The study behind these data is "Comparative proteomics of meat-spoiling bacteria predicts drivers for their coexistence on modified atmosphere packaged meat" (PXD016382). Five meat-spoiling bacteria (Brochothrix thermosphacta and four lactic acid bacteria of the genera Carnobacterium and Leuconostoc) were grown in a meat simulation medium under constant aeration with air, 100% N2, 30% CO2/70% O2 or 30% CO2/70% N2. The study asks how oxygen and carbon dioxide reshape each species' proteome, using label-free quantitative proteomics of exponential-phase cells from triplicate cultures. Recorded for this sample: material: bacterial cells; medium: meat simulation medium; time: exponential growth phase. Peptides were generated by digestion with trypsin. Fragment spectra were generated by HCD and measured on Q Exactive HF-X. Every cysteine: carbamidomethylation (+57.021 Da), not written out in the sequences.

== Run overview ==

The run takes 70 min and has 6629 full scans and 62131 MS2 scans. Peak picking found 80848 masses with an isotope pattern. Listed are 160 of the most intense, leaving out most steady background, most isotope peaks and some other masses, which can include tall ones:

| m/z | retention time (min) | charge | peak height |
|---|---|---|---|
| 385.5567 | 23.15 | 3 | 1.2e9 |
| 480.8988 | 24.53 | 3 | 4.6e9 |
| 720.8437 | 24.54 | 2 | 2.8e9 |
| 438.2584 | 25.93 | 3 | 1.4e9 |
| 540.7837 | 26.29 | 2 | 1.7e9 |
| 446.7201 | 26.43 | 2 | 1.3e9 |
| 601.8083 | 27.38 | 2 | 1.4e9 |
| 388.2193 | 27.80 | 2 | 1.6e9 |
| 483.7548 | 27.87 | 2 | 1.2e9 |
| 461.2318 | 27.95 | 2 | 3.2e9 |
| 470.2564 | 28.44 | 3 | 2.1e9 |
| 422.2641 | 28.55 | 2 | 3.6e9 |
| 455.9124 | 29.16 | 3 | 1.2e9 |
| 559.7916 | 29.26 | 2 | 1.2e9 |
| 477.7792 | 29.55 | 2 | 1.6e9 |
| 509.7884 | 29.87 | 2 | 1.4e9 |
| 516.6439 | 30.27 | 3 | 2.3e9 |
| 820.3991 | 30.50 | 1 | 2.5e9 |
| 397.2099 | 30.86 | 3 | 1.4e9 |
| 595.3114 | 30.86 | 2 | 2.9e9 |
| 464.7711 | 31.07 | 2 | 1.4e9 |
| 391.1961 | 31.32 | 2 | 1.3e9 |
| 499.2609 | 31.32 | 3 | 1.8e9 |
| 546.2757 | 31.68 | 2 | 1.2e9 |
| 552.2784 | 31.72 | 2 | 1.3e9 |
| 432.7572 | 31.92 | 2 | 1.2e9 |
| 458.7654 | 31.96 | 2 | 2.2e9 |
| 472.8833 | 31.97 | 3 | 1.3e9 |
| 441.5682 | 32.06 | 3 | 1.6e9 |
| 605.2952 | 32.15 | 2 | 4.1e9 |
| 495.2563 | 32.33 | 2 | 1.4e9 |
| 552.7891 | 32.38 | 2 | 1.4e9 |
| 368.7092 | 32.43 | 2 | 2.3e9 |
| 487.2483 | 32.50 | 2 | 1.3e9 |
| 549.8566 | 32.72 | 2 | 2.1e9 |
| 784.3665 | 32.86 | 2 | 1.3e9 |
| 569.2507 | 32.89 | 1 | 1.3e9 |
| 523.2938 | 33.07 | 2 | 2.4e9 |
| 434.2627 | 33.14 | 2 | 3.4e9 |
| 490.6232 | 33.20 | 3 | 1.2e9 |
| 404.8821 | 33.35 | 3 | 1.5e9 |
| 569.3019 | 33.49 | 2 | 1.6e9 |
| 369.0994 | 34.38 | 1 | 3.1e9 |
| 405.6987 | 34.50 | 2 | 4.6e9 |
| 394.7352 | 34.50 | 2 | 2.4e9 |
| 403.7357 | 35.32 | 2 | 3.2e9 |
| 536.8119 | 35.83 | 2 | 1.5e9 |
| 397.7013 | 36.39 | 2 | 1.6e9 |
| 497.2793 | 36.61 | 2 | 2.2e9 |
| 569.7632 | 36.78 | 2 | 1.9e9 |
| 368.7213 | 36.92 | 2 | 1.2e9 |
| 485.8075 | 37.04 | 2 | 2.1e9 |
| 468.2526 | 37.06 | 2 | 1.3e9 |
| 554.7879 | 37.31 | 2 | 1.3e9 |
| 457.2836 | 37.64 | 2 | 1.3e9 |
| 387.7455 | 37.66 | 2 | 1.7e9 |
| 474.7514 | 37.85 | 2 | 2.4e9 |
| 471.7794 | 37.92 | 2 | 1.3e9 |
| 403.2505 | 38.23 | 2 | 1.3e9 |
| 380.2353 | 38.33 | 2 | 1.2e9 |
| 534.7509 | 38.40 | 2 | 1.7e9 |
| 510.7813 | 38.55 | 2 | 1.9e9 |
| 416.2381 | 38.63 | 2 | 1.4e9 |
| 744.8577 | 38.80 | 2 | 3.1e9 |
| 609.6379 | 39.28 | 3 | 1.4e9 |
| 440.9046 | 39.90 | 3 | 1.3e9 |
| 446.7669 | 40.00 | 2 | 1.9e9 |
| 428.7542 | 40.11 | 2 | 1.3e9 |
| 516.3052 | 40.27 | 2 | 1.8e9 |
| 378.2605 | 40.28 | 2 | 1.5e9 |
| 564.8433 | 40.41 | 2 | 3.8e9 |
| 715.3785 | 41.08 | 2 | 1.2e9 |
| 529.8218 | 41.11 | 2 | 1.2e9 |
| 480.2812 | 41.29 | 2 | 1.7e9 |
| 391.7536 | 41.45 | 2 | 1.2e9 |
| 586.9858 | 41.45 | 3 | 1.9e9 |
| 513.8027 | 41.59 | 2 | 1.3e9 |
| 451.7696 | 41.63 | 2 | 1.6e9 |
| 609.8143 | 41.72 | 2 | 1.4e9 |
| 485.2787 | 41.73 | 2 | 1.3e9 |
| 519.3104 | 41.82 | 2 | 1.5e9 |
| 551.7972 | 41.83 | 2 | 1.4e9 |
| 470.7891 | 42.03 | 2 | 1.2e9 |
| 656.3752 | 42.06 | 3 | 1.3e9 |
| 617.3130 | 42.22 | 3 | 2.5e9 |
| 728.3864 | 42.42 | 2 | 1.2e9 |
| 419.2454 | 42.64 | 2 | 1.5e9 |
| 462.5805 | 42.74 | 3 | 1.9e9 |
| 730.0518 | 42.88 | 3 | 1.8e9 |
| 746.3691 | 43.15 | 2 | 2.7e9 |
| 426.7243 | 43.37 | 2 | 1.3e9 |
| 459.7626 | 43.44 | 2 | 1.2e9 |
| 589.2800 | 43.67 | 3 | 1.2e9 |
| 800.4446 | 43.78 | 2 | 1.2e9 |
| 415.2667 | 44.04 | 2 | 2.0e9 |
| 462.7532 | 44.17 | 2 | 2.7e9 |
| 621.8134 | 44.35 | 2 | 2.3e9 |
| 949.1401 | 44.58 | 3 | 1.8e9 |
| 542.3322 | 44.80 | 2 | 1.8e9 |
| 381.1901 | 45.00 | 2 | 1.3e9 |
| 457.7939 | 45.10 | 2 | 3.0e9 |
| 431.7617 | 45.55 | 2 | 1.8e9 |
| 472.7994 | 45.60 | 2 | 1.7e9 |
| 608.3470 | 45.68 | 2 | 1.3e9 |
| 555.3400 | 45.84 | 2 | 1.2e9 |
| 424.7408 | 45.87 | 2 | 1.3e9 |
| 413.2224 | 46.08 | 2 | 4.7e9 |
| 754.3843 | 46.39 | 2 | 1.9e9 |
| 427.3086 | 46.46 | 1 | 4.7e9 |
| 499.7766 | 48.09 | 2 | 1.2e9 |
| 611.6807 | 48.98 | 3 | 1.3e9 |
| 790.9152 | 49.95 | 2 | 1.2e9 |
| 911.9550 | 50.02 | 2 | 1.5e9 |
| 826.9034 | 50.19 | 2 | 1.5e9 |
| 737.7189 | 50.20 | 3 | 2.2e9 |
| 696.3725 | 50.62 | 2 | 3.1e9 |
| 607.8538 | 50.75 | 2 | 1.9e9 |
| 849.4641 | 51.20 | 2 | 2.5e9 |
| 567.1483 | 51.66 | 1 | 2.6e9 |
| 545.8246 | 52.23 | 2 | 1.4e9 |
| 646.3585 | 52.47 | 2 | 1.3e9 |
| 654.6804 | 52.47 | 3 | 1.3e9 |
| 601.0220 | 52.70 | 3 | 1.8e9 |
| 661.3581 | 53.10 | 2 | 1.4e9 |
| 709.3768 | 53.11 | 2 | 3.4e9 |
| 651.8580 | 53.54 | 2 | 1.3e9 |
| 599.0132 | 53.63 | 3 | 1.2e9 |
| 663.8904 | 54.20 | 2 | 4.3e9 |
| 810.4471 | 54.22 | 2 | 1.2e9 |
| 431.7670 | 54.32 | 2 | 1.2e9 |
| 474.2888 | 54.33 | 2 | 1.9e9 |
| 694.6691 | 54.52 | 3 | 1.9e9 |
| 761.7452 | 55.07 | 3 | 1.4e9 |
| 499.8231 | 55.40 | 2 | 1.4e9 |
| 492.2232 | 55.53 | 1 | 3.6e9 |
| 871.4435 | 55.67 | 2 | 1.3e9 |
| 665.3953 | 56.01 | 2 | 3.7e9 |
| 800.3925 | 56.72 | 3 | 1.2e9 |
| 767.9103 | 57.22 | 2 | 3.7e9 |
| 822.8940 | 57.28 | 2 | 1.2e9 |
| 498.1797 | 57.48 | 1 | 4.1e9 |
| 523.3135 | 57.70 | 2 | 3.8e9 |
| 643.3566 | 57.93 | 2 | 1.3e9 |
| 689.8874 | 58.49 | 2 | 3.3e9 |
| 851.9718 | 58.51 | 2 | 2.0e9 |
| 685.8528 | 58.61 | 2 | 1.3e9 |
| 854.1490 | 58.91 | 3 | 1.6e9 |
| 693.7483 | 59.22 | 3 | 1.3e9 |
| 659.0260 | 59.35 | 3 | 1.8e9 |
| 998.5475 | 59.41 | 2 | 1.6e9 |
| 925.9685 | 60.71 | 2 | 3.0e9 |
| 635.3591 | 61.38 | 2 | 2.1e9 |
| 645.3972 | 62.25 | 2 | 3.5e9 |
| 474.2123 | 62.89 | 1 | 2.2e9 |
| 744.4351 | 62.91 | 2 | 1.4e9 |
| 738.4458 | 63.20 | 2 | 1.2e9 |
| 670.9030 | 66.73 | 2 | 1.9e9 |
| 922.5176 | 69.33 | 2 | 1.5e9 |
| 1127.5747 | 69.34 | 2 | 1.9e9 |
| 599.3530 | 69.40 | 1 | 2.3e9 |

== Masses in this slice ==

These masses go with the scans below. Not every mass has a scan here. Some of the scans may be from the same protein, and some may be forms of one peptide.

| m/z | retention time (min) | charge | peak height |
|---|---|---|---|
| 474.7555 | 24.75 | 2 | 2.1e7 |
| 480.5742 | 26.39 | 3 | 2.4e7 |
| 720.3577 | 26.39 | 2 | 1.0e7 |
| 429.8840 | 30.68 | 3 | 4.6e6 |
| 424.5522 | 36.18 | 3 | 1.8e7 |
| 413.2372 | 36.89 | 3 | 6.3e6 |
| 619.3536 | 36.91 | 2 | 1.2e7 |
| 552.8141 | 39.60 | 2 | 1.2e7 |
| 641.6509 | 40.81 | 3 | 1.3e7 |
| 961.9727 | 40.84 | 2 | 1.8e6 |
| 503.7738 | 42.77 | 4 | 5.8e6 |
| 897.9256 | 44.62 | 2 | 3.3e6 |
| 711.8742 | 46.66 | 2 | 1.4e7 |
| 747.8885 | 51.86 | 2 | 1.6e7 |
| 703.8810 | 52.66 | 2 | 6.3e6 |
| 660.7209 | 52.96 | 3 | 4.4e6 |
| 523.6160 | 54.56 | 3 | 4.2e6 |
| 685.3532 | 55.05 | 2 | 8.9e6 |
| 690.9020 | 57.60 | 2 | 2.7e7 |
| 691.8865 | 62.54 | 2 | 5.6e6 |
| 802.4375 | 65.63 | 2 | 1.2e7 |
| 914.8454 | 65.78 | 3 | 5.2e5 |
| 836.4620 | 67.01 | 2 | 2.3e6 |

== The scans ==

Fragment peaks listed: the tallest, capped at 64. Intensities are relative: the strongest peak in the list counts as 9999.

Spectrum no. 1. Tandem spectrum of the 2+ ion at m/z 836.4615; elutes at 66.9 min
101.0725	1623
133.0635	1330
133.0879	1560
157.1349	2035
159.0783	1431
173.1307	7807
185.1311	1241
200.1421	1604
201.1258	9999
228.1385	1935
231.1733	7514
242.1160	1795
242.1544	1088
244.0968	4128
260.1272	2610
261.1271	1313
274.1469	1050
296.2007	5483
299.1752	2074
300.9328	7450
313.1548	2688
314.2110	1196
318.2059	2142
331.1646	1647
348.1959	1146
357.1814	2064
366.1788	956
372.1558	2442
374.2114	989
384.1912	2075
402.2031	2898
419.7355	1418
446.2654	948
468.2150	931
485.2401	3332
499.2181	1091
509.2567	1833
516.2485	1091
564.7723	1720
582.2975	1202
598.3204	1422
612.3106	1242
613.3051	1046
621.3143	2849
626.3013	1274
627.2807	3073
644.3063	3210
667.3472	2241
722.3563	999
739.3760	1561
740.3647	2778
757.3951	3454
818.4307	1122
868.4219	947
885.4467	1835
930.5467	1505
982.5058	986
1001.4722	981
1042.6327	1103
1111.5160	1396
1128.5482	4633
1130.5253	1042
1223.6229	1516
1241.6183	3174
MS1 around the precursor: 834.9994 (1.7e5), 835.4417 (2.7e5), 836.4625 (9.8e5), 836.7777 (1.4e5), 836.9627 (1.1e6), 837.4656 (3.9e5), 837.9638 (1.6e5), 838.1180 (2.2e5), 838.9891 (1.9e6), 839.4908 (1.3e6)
Assigned peaks:
- y2 +LV, 231.1733
- y3 +S, 318.2059
- b2 +SA, 159.0783
- b3 +T, 260.1272
- b4 +A, 331.1646
- b5 +A, 402.2031
- b6 +N, 516.2485
- b7 +Q, 644.3063
- b8 +I, 757.3951
- b9 +Q, 885.4467
- b11 +DQ, 1128.5482
- b12 +L, 1241.6183
- b3-H2O, 242.1160
- b4-H2O, 313.1548
- b5-H2O, 384.1912
- b6-NH3, 499.2181
- b7-H2O, 626.3013
- b7-NH3, 627.2807
- b8-H2O, 739.3760
- b8-NH3, 740.3647
- b9-NH3, 868.4219
- b11-NH3, 1111.5160
- b12-H2O, 1223.6229
- internal-LLS-H2O, 296.2007
- internal-LLS, 314.2110
- internal-IQD, 357.1814
- internal-QDQ, 372.1558
- internal-QIQD, 485.2401
- imm. Q, 101.0725
Possible sequences:
  SATAANQIQDQLLSLV: 0.99
From: Arginine repressor (argR, A0AAW9K503)

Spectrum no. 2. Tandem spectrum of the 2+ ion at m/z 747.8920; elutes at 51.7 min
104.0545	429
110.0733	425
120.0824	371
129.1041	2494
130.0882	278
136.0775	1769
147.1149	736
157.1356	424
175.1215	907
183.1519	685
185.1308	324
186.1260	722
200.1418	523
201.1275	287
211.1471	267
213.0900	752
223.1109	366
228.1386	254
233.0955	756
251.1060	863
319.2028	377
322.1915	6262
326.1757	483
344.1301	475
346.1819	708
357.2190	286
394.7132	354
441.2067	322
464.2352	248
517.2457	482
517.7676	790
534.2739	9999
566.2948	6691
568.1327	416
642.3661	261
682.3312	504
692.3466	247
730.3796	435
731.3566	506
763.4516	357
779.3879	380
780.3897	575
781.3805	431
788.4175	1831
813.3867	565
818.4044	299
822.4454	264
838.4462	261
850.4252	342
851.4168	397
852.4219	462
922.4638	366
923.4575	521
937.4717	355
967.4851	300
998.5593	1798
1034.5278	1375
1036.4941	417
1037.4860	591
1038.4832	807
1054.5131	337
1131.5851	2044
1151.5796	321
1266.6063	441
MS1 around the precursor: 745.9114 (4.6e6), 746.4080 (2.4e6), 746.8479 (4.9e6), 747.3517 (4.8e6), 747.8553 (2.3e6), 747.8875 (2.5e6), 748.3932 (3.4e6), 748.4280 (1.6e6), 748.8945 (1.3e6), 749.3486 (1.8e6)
Assigned peaks:
- y1 +K, 147.1149
- y3 +TA, 319.2028
- y7, 822.4454
- y8 +D, 937.4717
- y9 +P, 1034.5278
- y9++, 517.7676
- y10 +P, 1131.5851
- y10++, 566.2948
- b2 +YS, 251.1060
- y1-H2O, 129.1041
- y1-NH3, 130.0882
- y2-H2O, 200.1418
- y2-NH3, 201.1275
- b2-H2O, 233.0955
- b3-H2O, 346.1819
- a2, 223.1109
- internal-PDI, 326.1757
- imm. F, 120.0824
- imm. Y, 136.0775
Possible sequences:
  YSLPPDIQFDTAK: 0.90
From: Arginine repressor (argR, A0AAW9K503)

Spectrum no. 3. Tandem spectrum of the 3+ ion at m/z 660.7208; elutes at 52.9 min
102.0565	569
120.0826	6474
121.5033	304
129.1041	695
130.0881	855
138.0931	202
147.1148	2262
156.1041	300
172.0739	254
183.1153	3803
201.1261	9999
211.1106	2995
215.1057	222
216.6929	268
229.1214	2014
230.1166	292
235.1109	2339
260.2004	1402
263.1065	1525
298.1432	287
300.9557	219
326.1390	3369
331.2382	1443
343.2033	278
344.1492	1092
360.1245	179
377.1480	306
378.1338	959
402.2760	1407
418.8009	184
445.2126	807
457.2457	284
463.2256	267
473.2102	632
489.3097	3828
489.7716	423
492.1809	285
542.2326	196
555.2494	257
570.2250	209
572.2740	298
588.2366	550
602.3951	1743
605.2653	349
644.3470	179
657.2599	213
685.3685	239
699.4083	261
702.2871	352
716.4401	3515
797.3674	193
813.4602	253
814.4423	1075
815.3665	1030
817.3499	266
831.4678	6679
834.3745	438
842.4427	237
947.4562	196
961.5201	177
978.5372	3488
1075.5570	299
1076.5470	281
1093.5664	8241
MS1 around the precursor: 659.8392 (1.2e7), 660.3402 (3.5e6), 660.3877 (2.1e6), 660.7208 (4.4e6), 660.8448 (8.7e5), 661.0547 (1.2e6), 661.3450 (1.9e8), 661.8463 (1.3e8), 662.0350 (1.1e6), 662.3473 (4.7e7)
Assigned peaks: no assignments
Possible sequences: none found

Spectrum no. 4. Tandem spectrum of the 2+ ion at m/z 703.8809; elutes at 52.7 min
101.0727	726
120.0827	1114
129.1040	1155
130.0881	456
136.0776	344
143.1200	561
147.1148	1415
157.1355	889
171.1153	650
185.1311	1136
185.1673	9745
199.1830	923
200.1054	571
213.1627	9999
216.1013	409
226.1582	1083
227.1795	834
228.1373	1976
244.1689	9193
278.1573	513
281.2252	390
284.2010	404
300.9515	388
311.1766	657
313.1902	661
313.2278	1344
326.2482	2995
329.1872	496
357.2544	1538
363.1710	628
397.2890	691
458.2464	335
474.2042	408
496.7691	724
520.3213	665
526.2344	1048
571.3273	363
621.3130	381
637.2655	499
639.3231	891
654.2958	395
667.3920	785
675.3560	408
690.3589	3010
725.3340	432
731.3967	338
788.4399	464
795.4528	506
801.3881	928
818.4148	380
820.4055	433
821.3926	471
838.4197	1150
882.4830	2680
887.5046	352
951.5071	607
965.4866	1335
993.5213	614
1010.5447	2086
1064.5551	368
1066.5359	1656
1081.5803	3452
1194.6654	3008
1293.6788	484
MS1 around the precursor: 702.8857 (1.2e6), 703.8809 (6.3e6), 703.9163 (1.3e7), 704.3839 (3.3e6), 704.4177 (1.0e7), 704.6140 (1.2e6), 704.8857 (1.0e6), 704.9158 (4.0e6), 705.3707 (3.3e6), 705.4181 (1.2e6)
Assigned peaks:
- y1 +K, 147.1148
- y2 +M, 278.1573
- y6, 690.3589
- y7 +Q, 818.4148
- y8 +F, 965.4866
- y9 +T, 1066.5359
- y12 +GGL, 1293.6788
- b2 +IG, 171.1153
- b3 +G, 228.1373
- y1-H2O, 129.1040
- y1-NH3, 130.0881
- y7-NH3, 801.3881
- b6-H2O, 571.3273
- a2, 143.1200
- imm. Q, 101.0727
- imm. F, 120.0827
Possible sequences:
  IGGLTFQPSEVMK: 0.99
From: FtsW/RodA/SpoVE family cell cycle protein (RAK27_00470, A0AAW9JTW2)

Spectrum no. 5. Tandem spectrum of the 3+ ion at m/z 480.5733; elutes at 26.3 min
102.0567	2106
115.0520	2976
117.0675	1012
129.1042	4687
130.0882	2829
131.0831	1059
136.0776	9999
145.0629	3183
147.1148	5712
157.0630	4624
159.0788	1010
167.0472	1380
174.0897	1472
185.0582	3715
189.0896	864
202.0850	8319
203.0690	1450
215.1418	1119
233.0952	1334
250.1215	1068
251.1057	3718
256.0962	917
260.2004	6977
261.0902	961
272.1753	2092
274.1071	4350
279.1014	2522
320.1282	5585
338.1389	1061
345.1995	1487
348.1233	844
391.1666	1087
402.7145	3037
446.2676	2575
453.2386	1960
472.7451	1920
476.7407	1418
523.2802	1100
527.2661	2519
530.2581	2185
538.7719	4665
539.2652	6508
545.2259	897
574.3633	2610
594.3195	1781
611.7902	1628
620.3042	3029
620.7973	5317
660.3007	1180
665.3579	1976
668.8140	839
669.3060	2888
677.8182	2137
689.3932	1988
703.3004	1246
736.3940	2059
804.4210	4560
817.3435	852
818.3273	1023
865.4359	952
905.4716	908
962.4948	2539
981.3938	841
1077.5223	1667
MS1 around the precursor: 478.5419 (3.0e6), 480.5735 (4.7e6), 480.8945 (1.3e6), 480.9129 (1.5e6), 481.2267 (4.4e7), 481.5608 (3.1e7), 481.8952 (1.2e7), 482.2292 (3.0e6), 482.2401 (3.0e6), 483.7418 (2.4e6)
Assigned peaks:
- y2 +PR, 272.1753
- y4 +NH, 523.2802
- y5 +A, 594.3195
- y6 +A, 665.3579
- y7 +A, 736.3940
- y8 +E, 865.4359
- y9++ +S, 476.7407
- y10++ +T, 527.2661
- b2 +SG, 145.0629
- b3 +E, 274.1071
- b3-H2O, 256.0962
- a2, 117.0675
- imm. E, 102.0567
Possible sequences:
  SGEITSEAAANHPR: 0.90
From: protein-serine/threonine phosphatase (RAK27_17170, A0AAW9JXT2)

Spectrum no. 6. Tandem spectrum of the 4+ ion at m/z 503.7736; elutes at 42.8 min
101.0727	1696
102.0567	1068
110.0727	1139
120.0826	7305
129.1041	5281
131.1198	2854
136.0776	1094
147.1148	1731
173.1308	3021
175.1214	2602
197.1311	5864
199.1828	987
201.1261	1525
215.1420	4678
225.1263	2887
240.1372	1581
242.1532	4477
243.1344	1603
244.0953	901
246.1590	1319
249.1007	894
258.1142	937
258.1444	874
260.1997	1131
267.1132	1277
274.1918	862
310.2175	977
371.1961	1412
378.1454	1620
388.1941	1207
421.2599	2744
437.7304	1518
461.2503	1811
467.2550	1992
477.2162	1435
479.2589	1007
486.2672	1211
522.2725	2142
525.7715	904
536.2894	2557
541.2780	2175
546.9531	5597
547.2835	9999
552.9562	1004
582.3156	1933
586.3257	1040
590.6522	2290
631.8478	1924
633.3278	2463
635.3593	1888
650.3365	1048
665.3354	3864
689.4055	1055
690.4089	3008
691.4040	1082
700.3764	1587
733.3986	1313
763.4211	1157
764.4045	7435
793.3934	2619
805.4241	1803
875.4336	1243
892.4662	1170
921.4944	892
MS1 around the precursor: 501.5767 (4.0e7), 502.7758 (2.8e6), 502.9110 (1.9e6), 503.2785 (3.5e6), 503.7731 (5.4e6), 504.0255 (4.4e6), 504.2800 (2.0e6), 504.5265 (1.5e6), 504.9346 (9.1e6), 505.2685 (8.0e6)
Assigned peaks:
- y1 +R, 175.1214
- y2 +V, 274.1918
- y3 +F, 421.2599
- y4 +D, 536.2894
- y5 +E, 665.3354
- y6 +Q, 793.3934
- y7 +K, 921.4944
- y7++, 461.2503
- y8++ +E, 525.7715
- y9++ +I, 582.3156
- y10++ +V, 631.8478
- y11++ +H, 700.3764
- y11+++, 467.2550
- y13+++ +QE, 552.9562
- y14+++ +I, 590.6522
- b2 +EL, 243.1344
- y6-H2O++, 388.1941
- b2-H2O, 225.1263
- a1, 102.0567
- a2, 215.1420
- imm. Q, 101.0727
- imm. H, 110.0727
- imm. F, 120.0826
Possible sequences:
  ELIQEHVIEKQEDFVR: 0.99
From: Arginine repressor (argR, A0AAW9K503)
Likely interfering peptide: IQEIFEAR (2+, m/z 503.28): b2 242.1532, y2 246.1590, b3 371.1961, y4 522.2725, y5 635.3593, y6 764.4045, y7 892.4662

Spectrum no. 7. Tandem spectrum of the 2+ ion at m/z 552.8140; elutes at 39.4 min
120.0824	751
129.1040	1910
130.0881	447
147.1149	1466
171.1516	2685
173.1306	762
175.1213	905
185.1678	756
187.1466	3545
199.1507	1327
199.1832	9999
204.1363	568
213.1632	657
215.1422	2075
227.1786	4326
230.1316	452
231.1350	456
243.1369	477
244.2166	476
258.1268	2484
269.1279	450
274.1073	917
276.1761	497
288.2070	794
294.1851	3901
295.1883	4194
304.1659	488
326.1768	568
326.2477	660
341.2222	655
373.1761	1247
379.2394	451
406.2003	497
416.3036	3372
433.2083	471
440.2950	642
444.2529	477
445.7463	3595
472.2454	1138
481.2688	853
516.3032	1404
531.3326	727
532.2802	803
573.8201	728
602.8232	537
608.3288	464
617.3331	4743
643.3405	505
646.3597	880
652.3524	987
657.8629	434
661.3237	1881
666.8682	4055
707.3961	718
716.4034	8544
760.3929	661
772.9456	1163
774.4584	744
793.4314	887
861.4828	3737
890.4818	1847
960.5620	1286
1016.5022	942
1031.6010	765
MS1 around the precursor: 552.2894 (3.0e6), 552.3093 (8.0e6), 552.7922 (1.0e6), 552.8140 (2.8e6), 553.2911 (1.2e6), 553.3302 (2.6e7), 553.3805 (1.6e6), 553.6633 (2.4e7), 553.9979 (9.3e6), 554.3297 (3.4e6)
Assigned peaks:
- y1 +K, 147.1149
- y2 +G, 204.1363
- y8, 793.4314
- y9 +P, 890.4818
- y9++, 445.7463
- b2 +TI, 215.1422
- y1-H2O, 129.1040
- y1-NH3, 130.0881
- b3-H2O, 294.1851
- a2, 187.1466
Possible sequences:
  TIPGNAYALGK: 0.90
From: Arginine repressor (argR, A0AAW9K503)
Likely interfering peptide: IIVVSDAVSKDDLRK (3+, m/z 553.33): b2 227.1786, b3 326.2477, y3 416.3036, y4 531.3326, y5 646.3597, y6 774.4584, y8 960.5620, y9 1031.6010

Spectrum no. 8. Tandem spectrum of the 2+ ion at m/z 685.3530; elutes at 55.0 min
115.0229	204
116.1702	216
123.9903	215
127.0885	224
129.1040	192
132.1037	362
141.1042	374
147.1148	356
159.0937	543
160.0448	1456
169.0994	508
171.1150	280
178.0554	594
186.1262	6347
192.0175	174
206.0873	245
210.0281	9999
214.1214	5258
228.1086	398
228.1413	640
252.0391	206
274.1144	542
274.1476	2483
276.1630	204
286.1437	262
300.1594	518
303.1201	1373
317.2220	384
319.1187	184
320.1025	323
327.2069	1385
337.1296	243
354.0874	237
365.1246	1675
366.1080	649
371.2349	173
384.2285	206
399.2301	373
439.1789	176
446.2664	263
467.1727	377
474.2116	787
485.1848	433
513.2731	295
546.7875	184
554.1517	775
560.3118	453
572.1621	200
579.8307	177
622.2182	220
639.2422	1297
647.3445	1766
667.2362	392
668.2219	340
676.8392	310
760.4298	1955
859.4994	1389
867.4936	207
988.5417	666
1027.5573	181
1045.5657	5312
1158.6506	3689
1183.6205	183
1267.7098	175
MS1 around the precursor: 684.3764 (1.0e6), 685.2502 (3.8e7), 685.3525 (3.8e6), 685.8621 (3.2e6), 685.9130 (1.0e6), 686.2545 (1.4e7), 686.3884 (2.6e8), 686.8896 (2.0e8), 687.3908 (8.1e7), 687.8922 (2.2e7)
Assigned peaks:
- y1 +K, 147.1148
- y7, 867.4936
- y10 +GQM, 1183.6205
- y1-H2O, 129.1040
- parent-NH3++, 676.8392
- imm. W, 159.0937
Possible sequences:
  WGQMLETYLTK: 0.55
From: Probable GTP-binding protein EngB (yihA, A0AAW9K4M4), if the peptide is right

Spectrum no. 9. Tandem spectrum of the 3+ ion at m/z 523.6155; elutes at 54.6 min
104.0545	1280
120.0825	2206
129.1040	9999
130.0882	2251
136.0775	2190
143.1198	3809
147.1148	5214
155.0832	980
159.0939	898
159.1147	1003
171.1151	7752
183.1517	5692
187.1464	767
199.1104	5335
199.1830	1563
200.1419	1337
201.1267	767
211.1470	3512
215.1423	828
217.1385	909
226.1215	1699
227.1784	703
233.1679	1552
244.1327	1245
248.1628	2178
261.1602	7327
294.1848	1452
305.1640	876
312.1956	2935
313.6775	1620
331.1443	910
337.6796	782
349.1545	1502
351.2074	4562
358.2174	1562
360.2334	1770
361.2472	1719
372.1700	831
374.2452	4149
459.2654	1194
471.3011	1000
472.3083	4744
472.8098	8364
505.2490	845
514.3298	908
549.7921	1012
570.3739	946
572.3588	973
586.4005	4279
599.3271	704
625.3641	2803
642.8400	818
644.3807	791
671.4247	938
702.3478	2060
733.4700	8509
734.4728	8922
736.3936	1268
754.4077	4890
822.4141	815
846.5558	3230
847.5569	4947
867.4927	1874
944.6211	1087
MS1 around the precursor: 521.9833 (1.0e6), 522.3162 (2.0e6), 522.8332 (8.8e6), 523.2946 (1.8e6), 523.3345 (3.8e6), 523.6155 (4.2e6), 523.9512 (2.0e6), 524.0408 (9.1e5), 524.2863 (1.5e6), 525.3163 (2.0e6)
Assigned peaks:
- y1 +K, 147.1148
- y2 +T, 248.1628
- y3 +L, 361.2472
- y5 +TY, 625.3641
- y6 +E, 754.4077
- y7 +L, 867.4927
- b2 +AK, 200.1419
- b6, 702.3478
- y1-H2O, 129.1040
- y1-NH3, 130.0882
- y6-H2O, 736.3936
- imm. M, 104.0545
- imm. Y, 136.0775
- imm. W, 159.0939
Possible sequences:
  AKWGQMLETYLTK: 0.99
From: Probable GTP-binding protein EngB (yihA, A0AAW9K4M4)
Likely interfering peptide: TPIFLVINK (2+, m/z 522.83): b2 199.1104, y2 261.1602, b3 312.1956, y3 374.2452, b4 459.2654, y5 586.4005, b6 671.4247, y6 733.4700, y7 846.5558

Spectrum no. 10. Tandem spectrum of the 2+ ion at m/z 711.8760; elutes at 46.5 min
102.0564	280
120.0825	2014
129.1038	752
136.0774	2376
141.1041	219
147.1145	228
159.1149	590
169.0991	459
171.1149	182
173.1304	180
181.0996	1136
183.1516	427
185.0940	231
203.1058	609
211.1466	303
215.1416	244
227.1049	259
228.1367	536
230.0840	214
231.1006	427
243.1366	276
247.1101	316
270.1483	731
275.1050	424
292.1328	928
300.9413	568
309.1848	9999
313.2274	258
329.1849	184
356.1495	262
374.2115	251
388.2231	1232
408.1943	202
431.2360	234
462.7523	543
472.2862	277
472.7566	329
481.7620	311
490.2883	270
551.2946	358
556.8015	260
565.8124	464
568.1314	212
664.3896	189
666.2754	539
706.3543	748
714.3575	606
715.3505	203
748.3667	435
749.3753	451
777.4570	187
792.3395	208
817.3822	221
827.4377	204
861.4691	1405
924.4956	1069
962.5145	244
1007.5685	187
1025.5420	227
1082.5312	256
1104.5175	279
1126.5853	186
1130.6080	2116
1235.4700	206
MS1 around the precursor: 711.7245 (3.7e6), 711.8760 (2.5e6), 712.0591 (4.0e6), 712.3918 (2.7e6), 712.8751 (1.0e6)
Against scan 4, the neutral mass is about 15.99 Da heavier. Recurring here: that scan's b2, b3 and y1. Shifted by that mass: that scan's y6 to 706.3543, y9 to 1082.5312.
Assigned peaks:
- y1 +K, 147.1145
- y6, 706.3543
- y9 +TFQ, 1082.5312
- b2 +IG, 171.1149
- b3 +G, 228.1367
- y1-H2O, 129.1038
- y7-NH3, 817.3822
- imm. E, 102.0564
- imm. F, 120.0825
Possible sequences:
  IGGLTFQPSEVM[+15.9949]K: 0.75
From: FtsW/RodA/SpoVE family cell cycle protein (RAK27_00470, A0AAW9JTW2), if the peptide is right
Likely interfering peptide: TEKKPFYITTPIYYPSGK (3+, m/z 711.72): b2 231.1006, y4 388.2231, y6 714.3575, y7 827.4377, y8 924.4956, b8 1007.5685, y9 1025.5420, y10 1126.5853

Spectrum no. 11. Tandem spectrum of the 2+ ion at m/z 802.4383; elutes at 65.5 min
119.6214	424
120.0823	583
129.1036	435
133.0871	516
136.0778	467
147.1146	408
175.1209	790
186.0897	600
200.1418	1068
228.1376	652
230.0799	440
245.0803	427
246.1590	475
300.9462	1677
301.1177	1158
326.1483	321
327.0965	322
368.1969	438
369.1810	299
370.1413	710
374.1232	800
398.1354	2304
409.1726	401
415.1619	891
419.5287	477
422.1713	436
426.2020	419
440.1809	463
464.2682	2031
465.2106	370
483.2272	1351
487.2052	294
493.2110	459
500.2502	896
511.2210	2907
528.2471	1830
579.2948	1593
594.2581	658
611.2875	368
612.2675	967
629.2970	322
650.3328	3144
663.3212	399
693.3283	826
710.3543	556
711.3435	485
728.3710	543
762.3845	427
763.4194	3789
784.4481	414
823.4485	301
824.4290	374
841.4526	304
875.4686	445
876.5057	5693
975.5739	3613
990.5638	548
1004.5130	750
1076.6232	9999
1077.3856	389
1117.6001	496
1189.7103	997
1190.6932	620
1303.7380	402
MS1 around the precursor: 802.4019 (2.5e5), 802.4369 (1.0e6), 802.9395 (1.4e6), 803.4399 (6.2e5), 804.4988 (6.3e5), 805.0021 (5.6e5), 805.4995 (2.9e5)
Assigned peaks:
- y1 +R, 175.1209
- y2 +A, 246.1590
- y4 +FA, 464.2682
- y5 +D, 579.2948
- y6 +A, 650.3328
- y7 +L, 763.4194
- y8 +L, 876.5057
- y9 +V, 975.5739
- y10 +T, 1076.6232
- y11 +I, 1189.7103
- b3 +GGA, 186.0897
- b4 +D, 301.1177
- b5 +N, 415.1619
- b6 +I, 528.2471
- b7 +T, 629.2970
- b8 +V, 728.3710
- b9 +L, 841.4526
- b5-NH3, 398.1354
- b6-NH3, 511.2210
- b7-H2O, 611.2875
- b7-NH3, 612.2675
- b8-H2O, 710.3543
- b8-NH3, 711.3435
- b9-H2O, 823.4485
- b9-NH3, 824.4290
- a6, 500.2502
- internal-NI-CO, 200.1418
- internal-NI, 228.1376
- internal-DN, 230.0799
- imm. F, 120.0823
Possible sequences:
  GGADNITVLLADFAAR: 0.99
From: protein-serine/threonine phosphatase (RAK27_17170, A0AAW9JXT2)

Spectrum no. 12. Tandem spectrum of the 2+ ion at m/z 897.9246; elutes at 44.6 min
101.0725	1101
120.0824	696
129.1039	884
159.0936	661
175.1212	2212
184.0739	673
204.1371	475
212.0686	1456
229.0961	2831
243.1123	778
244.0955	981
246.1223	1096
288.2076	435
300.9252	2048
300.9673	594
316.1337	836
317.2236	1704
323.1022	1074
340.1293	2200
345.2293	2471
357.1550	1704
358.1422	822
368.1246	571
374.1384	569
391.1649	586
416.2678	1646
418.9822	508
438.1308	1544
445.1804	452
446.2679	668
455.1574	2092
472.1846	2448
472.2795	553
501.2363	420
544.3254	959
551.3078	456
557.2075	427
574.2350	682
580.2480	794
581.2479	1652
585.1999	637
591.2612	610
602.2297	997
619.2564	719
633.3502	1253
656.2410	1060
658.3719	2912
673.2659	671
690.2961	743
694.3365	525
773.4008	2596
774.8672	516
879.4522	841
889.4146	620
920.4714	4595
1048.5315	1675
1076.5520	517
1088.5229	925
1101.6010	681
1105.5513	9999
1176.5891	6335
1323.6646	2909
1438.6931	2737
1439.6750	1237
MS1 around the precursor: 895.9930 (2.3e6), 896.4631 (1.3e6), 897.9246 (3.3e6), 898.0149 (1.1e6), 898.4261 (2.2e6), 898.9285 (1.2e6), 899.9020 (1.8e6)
Assigned peaks:
- y1 +R, 175.1212
- y2 +L, 288.2076
- y3 +G, 345.2293
- y4 +A, 416.2678
- y5 +Q, 544.3254
- y6 +N, 658.3719
- y7 +D, 773.4008
- y8 +F, 920.4714
- y9 +Q, 1048.5315
- y10 +G, 1105.5513
- y11 +A, 1176.5891
- y12 +F, 1323.6646
- y13 +D, 1438.6931
- b2 +NN, 229.0961
- b3 +Q, 357.1550
- b4 +D, 472.1846
- b5 +F, 619.2564
- b6 +A, 690.2961
- y10-NH3, 1088.5229
- y14-H2O++, 774.8672
- b2-NH3, 212.0686
- b3-NH3, 340.1293
- b4-NH3, 455.1574
- b5-NH3, 602.2297
- b6-NH3, 673.2659
- a5, 591.2612
- parent-NH3++, 889.4146
- internal-NQ, 243.1123
- internal-QD, 244.0955
- internal-NQD, 358.1422
- internal-QDF, 391.1649
- imm. Q, 101.0725
- imm. F, 120.0824
Possible sequences:
  NNQDFAGQFDNQAGLR: 0.99
From: protein-serine/threonine phosphatase (RAK27_17170, A0AAW9JXT2)

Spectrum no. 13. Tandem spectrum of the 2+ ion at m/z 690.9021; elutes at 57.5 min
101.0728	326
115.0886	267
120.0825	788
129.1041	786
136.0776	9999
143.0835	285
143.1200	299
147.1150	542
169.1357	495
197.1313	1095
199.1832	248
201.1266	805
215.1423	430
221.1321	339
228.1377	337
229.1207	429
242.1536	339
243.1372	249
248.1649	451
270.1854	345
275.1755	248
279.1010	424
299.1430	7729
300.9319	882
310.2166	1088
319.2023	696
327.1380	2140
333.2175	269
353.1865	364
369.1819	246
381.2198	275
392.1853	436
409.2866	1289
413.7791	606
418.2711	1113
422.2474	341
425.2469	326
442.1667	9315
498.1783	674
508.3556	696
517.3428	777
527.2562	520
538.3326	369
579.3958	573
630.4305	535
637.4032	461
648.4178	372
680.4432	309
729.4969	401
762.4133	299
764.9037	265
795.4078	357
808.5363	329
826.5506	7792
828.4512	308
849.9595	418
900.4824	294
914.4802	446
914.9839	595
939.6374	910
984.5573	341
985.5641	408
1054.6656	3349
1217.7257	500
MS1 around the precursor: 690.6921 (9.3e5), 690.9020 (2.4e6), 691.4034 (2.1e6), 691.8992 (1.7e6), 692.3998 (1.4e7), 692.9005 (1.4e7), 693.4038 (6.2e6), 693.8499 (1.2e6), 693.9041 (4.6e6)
Assigned peaks:
- y1 +K, 147.1150
- y2 +T, 248.1649
- y3 +A, 319.2023
- y4 +V, 418.2711
- y5 +V, 517.3428
- y6 +I, 630.4305
- y7 +V, 729.4969
- y8 +P, 826.5506
- y8++, 413.7791
- y9 +L, 939.6374
- y10 +D, 1054.6656
- y11 +Y, 1217.7257
- b2 +YY, 327.1380
- b3 +D, 442.1667
- y1-H2O, 129.1041
- y8-H2O, 808.5363
- a2, 299.1430
- internal-PV-CO, 169.1357
- internal-PV, 197.1313
- internal-DL-CO, 201.1266
- internal-DL, 229.1207
- internal-VVA, 270.1854
- internal-YD, 279.1010
- internal-LPV, 310.2166
- internal-YDL, 392.1853
- internal-PVIV, 409.2866
- internal-DLPV, 425.2469
- internal-PVIVV, 508.3556
- internal-PVIVVA, 579.3958
- imm. Y, 136.0776
Possible sequences:
  YYDLPVIVVATK: 0.99
From: Probable GTP-binding protein EngB (yihA, A0AAW9K4M4)

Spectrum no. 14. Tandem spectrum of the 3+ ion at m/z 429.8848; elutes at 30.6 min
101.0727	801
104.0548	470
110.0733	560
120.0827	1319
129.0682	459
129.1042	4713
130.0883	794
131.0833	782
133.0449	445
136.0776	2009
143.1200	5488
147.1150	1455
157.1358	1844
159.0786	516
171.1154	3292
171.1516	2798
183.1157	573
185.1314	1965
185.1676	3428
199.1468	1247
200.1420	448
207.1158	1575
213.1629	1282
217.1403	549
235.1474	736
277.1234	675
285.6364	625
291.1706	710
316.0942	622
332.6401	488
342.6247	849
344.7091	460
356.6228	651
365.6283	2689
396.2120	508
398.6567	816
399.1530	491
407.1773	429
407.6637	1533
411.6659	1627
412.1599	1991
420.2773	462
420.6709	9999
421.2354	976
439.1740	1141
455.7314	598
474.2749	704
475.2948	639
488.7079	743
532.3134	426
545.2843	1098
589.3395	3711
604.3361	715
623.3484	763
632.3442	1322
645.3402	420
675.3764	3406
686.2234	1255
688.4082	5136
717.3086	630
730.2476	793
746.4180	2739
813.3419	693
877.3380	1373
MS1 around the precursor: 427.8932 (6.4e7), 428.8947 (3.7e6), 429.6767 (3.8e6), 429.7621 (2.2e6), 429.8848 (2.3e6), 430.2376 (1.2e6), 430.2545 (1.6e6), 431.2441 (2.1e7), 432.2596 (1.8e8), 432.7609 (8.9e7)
Assigned peaks:
- y1 +K, 147.1150
- y7, 717.3086
- y8 +C, 877.3380
- y8++, 439.1740
- y9++ +V, 488.7079
- b2 +LV, 213.1629
- y1-H2O, 129.1042
- y1-NH3, 130.0883
- y8-CH4SO, 813.3419
- y8-CH4SO++, 407.1773
- a2, 185.1676
- imm. M, 104.0548
- imm. H, 110.0733
- imm. C(cam), 133.0449
Possible sequences:
  LVVVCDGM[+15.9949]GGHK: 0.90
From: protein-serine/threonine phosphatase (RAK27_17170, A0AAW9JXT2)
Likely interfering peptide: IAAEAISGK (2+, m/z 430.25): b2 185.1314, y3 291.1706, y5 475.2948, y6 604.3361, y7 675.3764, y8 746.4180

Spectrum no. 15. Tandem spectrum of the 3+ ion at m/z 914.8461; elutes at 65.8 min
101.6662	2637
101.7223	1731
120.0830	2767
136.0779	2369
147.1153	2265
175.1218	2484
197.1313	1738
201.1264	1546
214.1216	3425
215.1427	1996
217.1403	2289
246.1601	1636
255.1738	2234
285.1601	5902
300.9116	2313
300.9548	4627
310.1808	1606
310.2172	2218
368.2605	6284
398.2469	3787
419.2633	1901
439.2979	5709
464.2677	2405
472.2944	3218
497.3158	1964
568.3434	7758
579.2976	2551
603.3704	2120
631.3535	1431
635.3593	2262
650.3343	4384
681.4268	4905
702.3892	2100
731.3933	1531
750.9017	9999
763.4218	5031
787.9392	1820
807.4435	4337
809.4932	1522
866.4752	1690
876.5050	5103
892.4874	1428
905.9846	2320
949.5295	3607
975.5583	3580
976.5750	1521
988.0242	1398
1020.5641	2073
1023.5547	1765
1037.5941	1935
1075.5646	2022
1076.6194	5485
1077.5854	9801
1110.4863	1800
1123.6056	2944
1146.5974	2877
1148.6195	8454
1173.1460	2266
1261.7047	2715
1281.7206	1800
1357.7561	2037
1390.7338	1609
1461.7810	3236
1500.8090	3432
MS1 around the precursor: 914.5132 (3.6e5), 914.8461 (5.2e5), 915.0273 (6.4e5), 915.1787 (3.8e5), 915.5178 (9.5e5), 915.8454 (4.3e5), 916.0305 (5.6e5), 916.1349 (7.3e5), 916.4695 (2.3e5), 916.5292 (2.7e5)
Relative to scan 11, this peptide measures about 1138.65 Da heavier. Shared peaks include scan 11's y1, y2, y4, y5, y6, y7, y8 and y10.
Assigned peaks:
- y1 +R, 175.1218
- y2 +A, 246.1601
- y4 +FA, 464.2677
- y5 +D, 579.2976
- y6 +A, 650.3343
- y7 +L, 763.4218
- y8 +L, 876.5050
- y10 +TV, 1076.6194
- y19++, 988.0242
- y20++ +A, 1023.5547
- y22++ +SL, 1123.6056
- y23++ +V, 1173.1460
- b2 +VN, 214.1216
- b3 +A, 285.1601
- b4 +L, 398.2469
- b5 +V, 497.3158
- imm. F, 120.0830
Possible sequences:
  VNALVSLANEKGGADNITVLLADFAAR: 0.99
From: protein-serine/threonine phosphatase (RAK27_17170, A0AAW9JXT2)

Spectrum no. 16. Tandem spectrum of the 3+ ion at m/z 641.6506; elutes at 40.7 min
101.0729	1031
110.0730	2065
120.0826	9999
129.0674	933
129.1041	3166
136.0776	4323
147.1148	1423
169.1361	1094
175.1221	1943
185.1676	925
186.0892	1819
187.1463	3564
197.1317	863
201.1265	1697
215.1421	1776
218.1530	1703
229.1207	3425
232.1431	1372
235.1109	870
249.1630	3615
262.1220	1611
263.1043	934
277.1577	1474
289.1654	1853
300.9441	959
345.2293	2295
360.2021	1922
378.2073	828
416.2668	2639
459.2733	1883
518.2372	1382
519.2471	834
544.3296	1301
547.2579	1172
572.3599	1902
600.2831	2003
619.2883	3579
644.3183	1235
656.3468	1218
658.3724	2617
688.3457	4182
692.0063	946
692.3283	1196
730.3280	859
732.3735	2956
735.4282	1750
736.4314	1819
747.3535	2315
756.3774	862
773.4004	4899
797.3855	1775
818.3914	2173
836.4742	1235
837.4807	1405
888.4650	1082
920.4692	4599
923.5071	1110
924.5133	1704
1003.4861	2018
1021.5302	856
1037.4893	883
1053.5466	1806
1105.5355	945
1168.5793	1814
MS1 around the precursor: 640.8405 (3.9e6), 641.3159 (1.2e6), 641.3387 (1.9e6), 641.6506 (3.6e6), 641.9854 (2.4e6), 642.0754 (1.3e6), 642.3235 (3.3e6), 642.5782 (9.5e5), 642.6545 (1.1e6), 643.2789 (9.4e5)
Relative to scan 12, this peptide measures about 128.10 Da heavier. Shared peaks include scan 12's y1, y3, y4, y5, y6, y7 and y8. Moved by the same mass: that scan's b4 to 600.2831 (b5 here), b5 to 747.3535 (b6 here), b6 to 818.3914 (b7 here).
Assigned peaks:
- y1 +R, 175.1221
- y3 +GL, 345.2293
- y4 +A, 416.2668
- y5 +Q, 544.3296
- y6 +N, 658.3724
- y7 +D, 773.4004
- y8 +F, 920.4692
- b5, 600.2831
- b6 +F, 747.3535
- b7 +A, 818.3914
- y7-NH3, 756.3774
- b6-NH3, 730.3280
- imm. Q, 101.0729
- imm. F, 120.0826
Possible sequences:
  KNNQDFAGQFDNQAGLR: 0.99
From: protein-serine/threonine phosphatase (RAK27_17170, A0AAW9JXT2)

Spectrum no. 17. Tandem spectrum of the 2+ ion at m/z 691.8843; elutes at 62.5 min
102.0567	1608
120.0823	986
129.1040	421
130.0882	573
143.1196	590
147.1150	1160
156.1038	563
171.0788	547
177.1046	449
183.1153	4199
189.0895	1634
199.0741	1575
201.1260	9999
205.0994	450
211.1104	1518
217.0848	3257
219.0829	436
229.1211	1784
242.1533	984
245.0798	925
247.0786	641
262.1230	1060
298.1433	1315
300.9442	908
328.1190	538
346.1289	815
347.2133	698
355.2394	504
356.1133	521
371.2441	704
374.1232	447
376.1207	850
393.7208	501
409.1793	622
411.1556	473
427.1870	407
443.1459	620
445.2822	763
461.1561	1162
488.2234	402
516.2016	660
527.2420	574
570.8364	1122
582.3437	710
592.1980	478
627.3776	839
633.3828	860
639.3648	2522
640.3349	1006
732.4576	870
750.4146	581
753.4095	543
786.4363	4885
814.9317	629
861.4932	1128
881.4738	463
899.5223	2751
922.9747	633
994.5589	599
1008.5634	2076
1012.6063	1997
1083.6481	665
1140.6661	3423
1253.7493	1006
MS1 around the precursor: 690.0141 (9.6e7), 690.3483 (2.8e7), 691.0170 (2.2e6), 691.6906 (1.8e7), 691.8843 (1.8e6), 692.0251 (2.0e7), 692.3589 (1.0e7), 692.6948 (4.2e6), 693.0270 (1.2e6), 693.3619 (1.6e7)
Assigned peaks:
- y3 +PVR, 371.2441
- y5 +YV, 633.3828
- y7 +EV, 861.4932
- y8 +F, 1008.5634
- b2 +GF, 205.0994
- b3 +G, 262.1230
- a2, 177.1046
- imm. E, 102.0567
- imm. F, 120.0823
Possible sequences:
  GFGIFEVYVPVR: 0.90
From: FtsW/RodA/SpoVE family cell cycle protein (RAK27_00470, A0AAW9JTW2)
Likely interfering peptide: EVSEEDMLGALLFGHNAIK (3+, m/z 691.69): y1 147.1150, b2 229.1211, y4 445.2822, y5 582.3437, y6 639.3648, y7 786.4363, y8 899.5223, y9 1012.6063, y10 1083.6481, y11 1140.6661, y12 1253.7493

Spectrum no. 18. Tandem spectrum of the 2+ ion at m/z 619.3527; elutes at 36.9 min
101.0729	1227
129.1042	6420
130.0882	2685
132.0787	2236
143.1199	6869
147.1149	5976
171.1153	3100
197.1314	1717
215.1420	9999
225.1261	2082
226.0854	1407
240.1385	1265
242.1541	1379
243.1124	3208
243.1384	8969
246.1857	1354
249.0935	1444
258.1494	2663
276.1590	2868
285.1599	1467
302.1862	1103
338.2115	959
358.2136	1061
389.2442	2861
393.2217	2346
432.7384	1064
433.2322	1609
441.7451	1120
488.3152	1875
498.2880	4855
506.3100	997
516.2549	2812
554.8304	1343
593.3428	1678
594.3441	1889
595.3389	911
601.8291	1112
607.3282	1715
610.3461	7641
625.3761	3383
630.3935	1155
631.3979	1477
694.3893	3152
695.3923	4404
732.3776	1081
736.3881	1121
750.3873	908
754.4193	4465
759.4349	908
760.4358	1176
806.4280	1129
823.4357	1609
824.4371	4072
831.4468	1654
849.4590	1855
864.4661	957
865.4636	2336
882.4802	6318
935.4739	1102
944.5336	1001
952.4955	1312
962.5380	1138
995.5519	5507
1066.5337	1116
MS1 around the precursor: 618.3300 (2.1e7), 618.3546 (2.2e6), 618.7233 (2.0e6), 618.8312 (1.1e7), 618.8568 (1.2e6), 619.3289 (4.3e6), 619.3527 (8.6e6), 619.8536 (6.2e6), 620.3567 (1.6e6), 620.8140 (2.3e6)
Assigned peaks:
- y1 +K, 147.1149
- y2 +E, 276.1590
- y3 +I, 389.2442
- y4 +V, 488.3152
- y5 +H, 625.3761
- y6 +E, 754.4193
- y7 +Q, 882.4802
- y7++, 441.7451
- y8++ +I, 498.2880
- y9++ +L, 554.8304
- b2 +EL, 243.1384
- b6, 750.3873
- b7 +V, 849.4590
- b8 +I, 962.5380
- y1-H2O, 129.1042
- y1-NH3, 130.0882
- y2-H2O, 258.1494
- y7-H2O, 864.4661
- y7-H2O++, 432.7384
- y7-NH3++, 433.2322
- b2-H2O, 225.1261
- b3-H2O, 338.2115
- b6-H2O, 732.3776
- b7-H2O, 831.4468
- b8-H2O, 944.5336
- a2, 215.1420
- parent-H2O++, 610.3461
- internal-IQ, 242.1541
- imm. Q, 101.0729
Possible sequences:
  ELIQEHVIEK: 0.99
From: Arginine repressor (argR, A0AAW9K503)
Likely interfering peptide: GLNQETSIM[+15.9949]VK (2+, m/z 618.33): b2 171.1153, y2 246.1857, b3 285.1599, y3 393.2217, y4 506.3100, y5 593.3428, y6 694.3893, y7 823.4357

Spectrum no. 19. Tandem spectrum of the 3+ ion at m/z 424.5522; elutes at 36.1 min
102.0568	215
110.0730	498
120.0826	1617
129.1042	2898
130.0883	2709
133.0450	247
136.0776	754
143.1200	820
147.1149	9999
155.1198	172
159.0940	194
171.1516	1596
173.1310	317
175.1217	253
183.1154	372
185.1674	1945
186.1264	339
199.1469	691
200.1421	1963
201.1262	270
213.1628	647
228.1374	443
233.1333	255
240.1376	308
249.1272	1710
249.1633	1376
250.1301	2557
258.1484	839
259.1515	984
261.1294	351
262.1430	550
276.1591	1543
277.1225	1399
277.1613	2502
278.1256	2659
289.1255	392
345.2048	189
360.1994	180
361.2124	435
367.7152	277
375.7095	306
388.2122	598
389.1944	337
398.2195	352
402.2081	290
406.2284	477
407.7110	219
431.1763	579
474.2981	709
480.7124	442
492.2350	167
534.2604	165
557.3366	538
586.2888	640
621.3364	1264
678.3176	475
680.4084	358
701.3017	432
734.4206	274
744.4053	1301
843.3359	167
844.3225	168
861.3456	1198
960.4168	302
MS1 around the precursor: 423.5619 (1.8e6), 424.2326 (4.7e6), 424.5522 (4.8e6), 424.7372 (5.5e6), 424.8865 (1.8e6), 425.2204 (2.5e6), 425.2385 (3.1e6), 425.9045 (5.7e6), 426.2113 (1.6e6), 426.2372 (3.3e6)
Against scan 14, the neutral mass is about 16.00 Da lighter. Recurring here: that scan's b2 and y1. Shifted by that mass, divided by the ion's charge: that scan's y8 to 861.3456, y8++ to 431.1763, y9++ to 480.7124.
Assigned peaks:
- y1 +K, 147.1149
- y4 +GGH, 398.2195
- y6 +GM, 586.2888
- y8 +CD, 861.3456
- y8++, 431.1763
- y9 +V, 960.4168
- y9++, 480.7124
- b2 +LV, 213.1628
- y1-H2O, 129.1042
- y1-NH3, 130.0883
- y8-H2O, 843.3359
- y8-NH3, 844.3225
- a2, 185.1674
- imm. H, 110.0730
- imm. C(cam), 133.0450
Possible sequences:
  LVVVCDGMGGHK: 0.99
From: protein-serine/threonine phosphatase (RAK27_17170, A0AAW9JXT2)

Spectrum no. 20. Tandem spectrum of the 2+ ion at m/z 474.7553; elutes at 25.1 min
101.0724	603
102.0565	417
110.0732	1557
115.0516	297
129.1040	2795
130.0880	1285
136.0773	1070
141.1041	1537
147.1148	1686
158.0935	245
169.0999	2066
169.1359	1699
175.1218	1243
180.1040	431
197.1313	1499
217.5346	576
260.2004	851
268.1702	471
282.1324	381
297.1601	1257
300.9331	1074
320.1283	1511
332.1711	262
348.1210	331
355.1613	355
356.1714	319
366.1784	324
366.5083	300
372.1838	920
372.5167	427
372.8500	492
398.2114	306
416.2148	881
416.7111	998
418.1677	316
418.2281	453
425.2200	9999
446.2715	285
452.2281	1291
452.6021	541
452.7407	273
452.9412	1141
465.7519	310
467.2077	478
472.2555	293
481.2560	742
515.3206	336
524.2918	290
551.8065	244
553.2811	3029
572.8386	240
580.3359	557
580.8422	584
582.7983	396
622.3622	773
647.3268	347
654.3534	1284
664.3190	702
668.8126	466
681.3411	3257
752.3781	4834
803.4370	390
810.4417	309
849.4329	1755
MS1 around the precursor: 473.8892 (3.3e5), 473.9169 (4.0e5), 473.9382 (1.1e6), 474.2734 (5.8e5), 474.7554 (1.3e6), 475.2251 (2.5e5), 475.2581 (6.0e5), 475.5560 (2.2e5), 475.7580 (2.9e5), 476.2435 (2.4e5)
Assigned peaks:
- y1 +R, 175.1218
- y4 +GGY, 452.2281
- y5 +T, 553.2811
- y6 +Q, 681.3411
- y7 +A, 752.3781
- y8 +P, 849.4329
- y8++, 425.2200
- b2 +VP, 197.1313
- b3 +A, 268.1702
- y1-NH3, 158.0935
- y6-NH3, 664.3190
- y6-H2O++, 332.1711
- y8-H2O++, 416.2148
- y8-NH3++, 416.7111
- a2, 169.1359
- parent-H2O++, 465.7519
- internal-GG, 115.0516
- internal-PA-CO, 141.1041
- internal-PA, 169.0999
- internal-PAQ, 297.1601
- internal-PAQT, 398.2114
- imm. Q, 101.0724
- imm. Y, 136.0773
Possible sequences:
  VPAQTGGYR: 0.99
From: Arginine repressor (argR, A0AAW9K503)

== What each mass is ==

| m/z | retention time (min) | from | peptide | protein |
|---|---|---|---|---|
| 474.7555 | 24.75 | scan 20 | VPAQTGGYR | argR |
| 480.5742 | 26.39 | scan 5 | SGEITSEAAANHPR | protein-serine/threonine phosphatase (A0AAW9JXT2) |
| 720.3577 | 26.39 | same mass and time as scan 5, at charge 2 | SGEITSEAAANHPR | protein-serine/threonine phosphatase (A0AAW9JXT2) |
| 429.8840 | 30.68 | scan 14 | LVVVCDGM[+15.9949]GGHK | protein-serine/threonine phosphatase (A0AAW9JXT2) |
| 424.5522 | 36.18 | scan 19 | LVVVCDGMGGHK | protein-serine/threonine phosphatase (A0AAW9JXT2) |
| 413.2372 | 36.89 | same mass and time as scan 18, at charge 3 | ELIQEHVIEK | argR |
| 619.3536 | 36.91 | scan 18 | ELIQEHVIEK | argR |
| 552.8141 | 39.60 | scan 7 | TIPGNAYALGK | argR |
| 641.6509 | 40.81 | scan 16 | KNNQDFAGQFDNQAGLR | protein-serine/threonine phosphatase (A0AAW9JXT2) |
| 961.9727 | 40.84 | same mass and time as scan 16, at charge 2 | KNNQDFAGQFDNQAGLR | protein-serine/threonine phosphatase (A0AAW9JXT2) |
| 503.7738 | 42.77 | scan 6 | ELIQEHVIEKQEDFVR | argR |
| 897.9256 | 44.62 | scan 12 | NNQDFAGQFDNQAGLR | protein-serine/threonine phosphatase (A0AAW9JXT2) |
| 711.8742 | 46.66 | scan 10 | IGGLTFQPSEVM[+15.9949]K (uncertain) | FtsW/RodA/SpoVE family cell cycle protein (A0AAW9JTW2), if the peptide is right |
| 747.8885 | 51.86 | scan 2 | YSLPPDIQFDTAK | argR |
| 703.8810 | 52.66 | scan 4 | IGGLTFQPSEVMK | FtsW/RodA/SpoVE family cell cycle protein (A0AAW9JTW2) |
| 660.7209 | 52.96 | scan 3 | unknown | - |
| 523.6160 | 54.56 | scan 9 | AKWGQMLETYLTK | yihA |
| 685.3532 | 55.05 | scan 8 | WGQMLETYLTK (uncertain) | yihA, if the peptide is right |
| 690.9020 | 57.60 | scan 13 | YYDLPVIVVATK | yihA |
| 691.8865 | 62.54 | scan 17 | GFGIFEVYVPVR | FtsW/RodA/SpoVE family cell cycle protein (A0AAW9JTW2) |
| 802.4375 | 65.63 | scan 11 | GGADNITVLLADFAAR | protein-serine/threonine phosphatase (A0AAW9JXT2) |
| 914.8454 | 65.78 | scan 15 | VNALVSLANEKGGADNITVLLADFAAR | protein-serine/threonine phosphatase (A0AAW9JXT2) |
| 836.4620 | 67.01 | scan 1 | SATAANQIQDQLLSLV | argR |

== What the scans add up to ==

- Scans 1, 2, 6, 7, 18 and 20: 6 peptides of Arginine repressor (argR, A0AAW9K503). These scans cover residues 12-27, 53-74, 98-108 and 134-149 of its 149 residues.
- Scans 4 and 17: 2 peptides of FtsW/RodA/SpoVE family cell cycle protein (RAK27_00470, A0AAW9JTW2). These scans cover residues 126-138 and 283-294 of its 410 residues. Scan 10 may belong here too.
- Scans 5, 11, 12, 14, 15, 16 and 19: 6 peptides of protein-serine/threonine phosphatase (RAK27_17170, A0AAW9JXT2). These scans cover residues 14-42, 146-159 and 218-244 of its 247 residues.
- Scans 9 and 13: 2 peptides of Probable GTP-binding protein EngB (yihA, A0AAW9K4M4). These scans cover residues 90-102 and 132-143 of its 195 residues. Scan 8 may belong here too.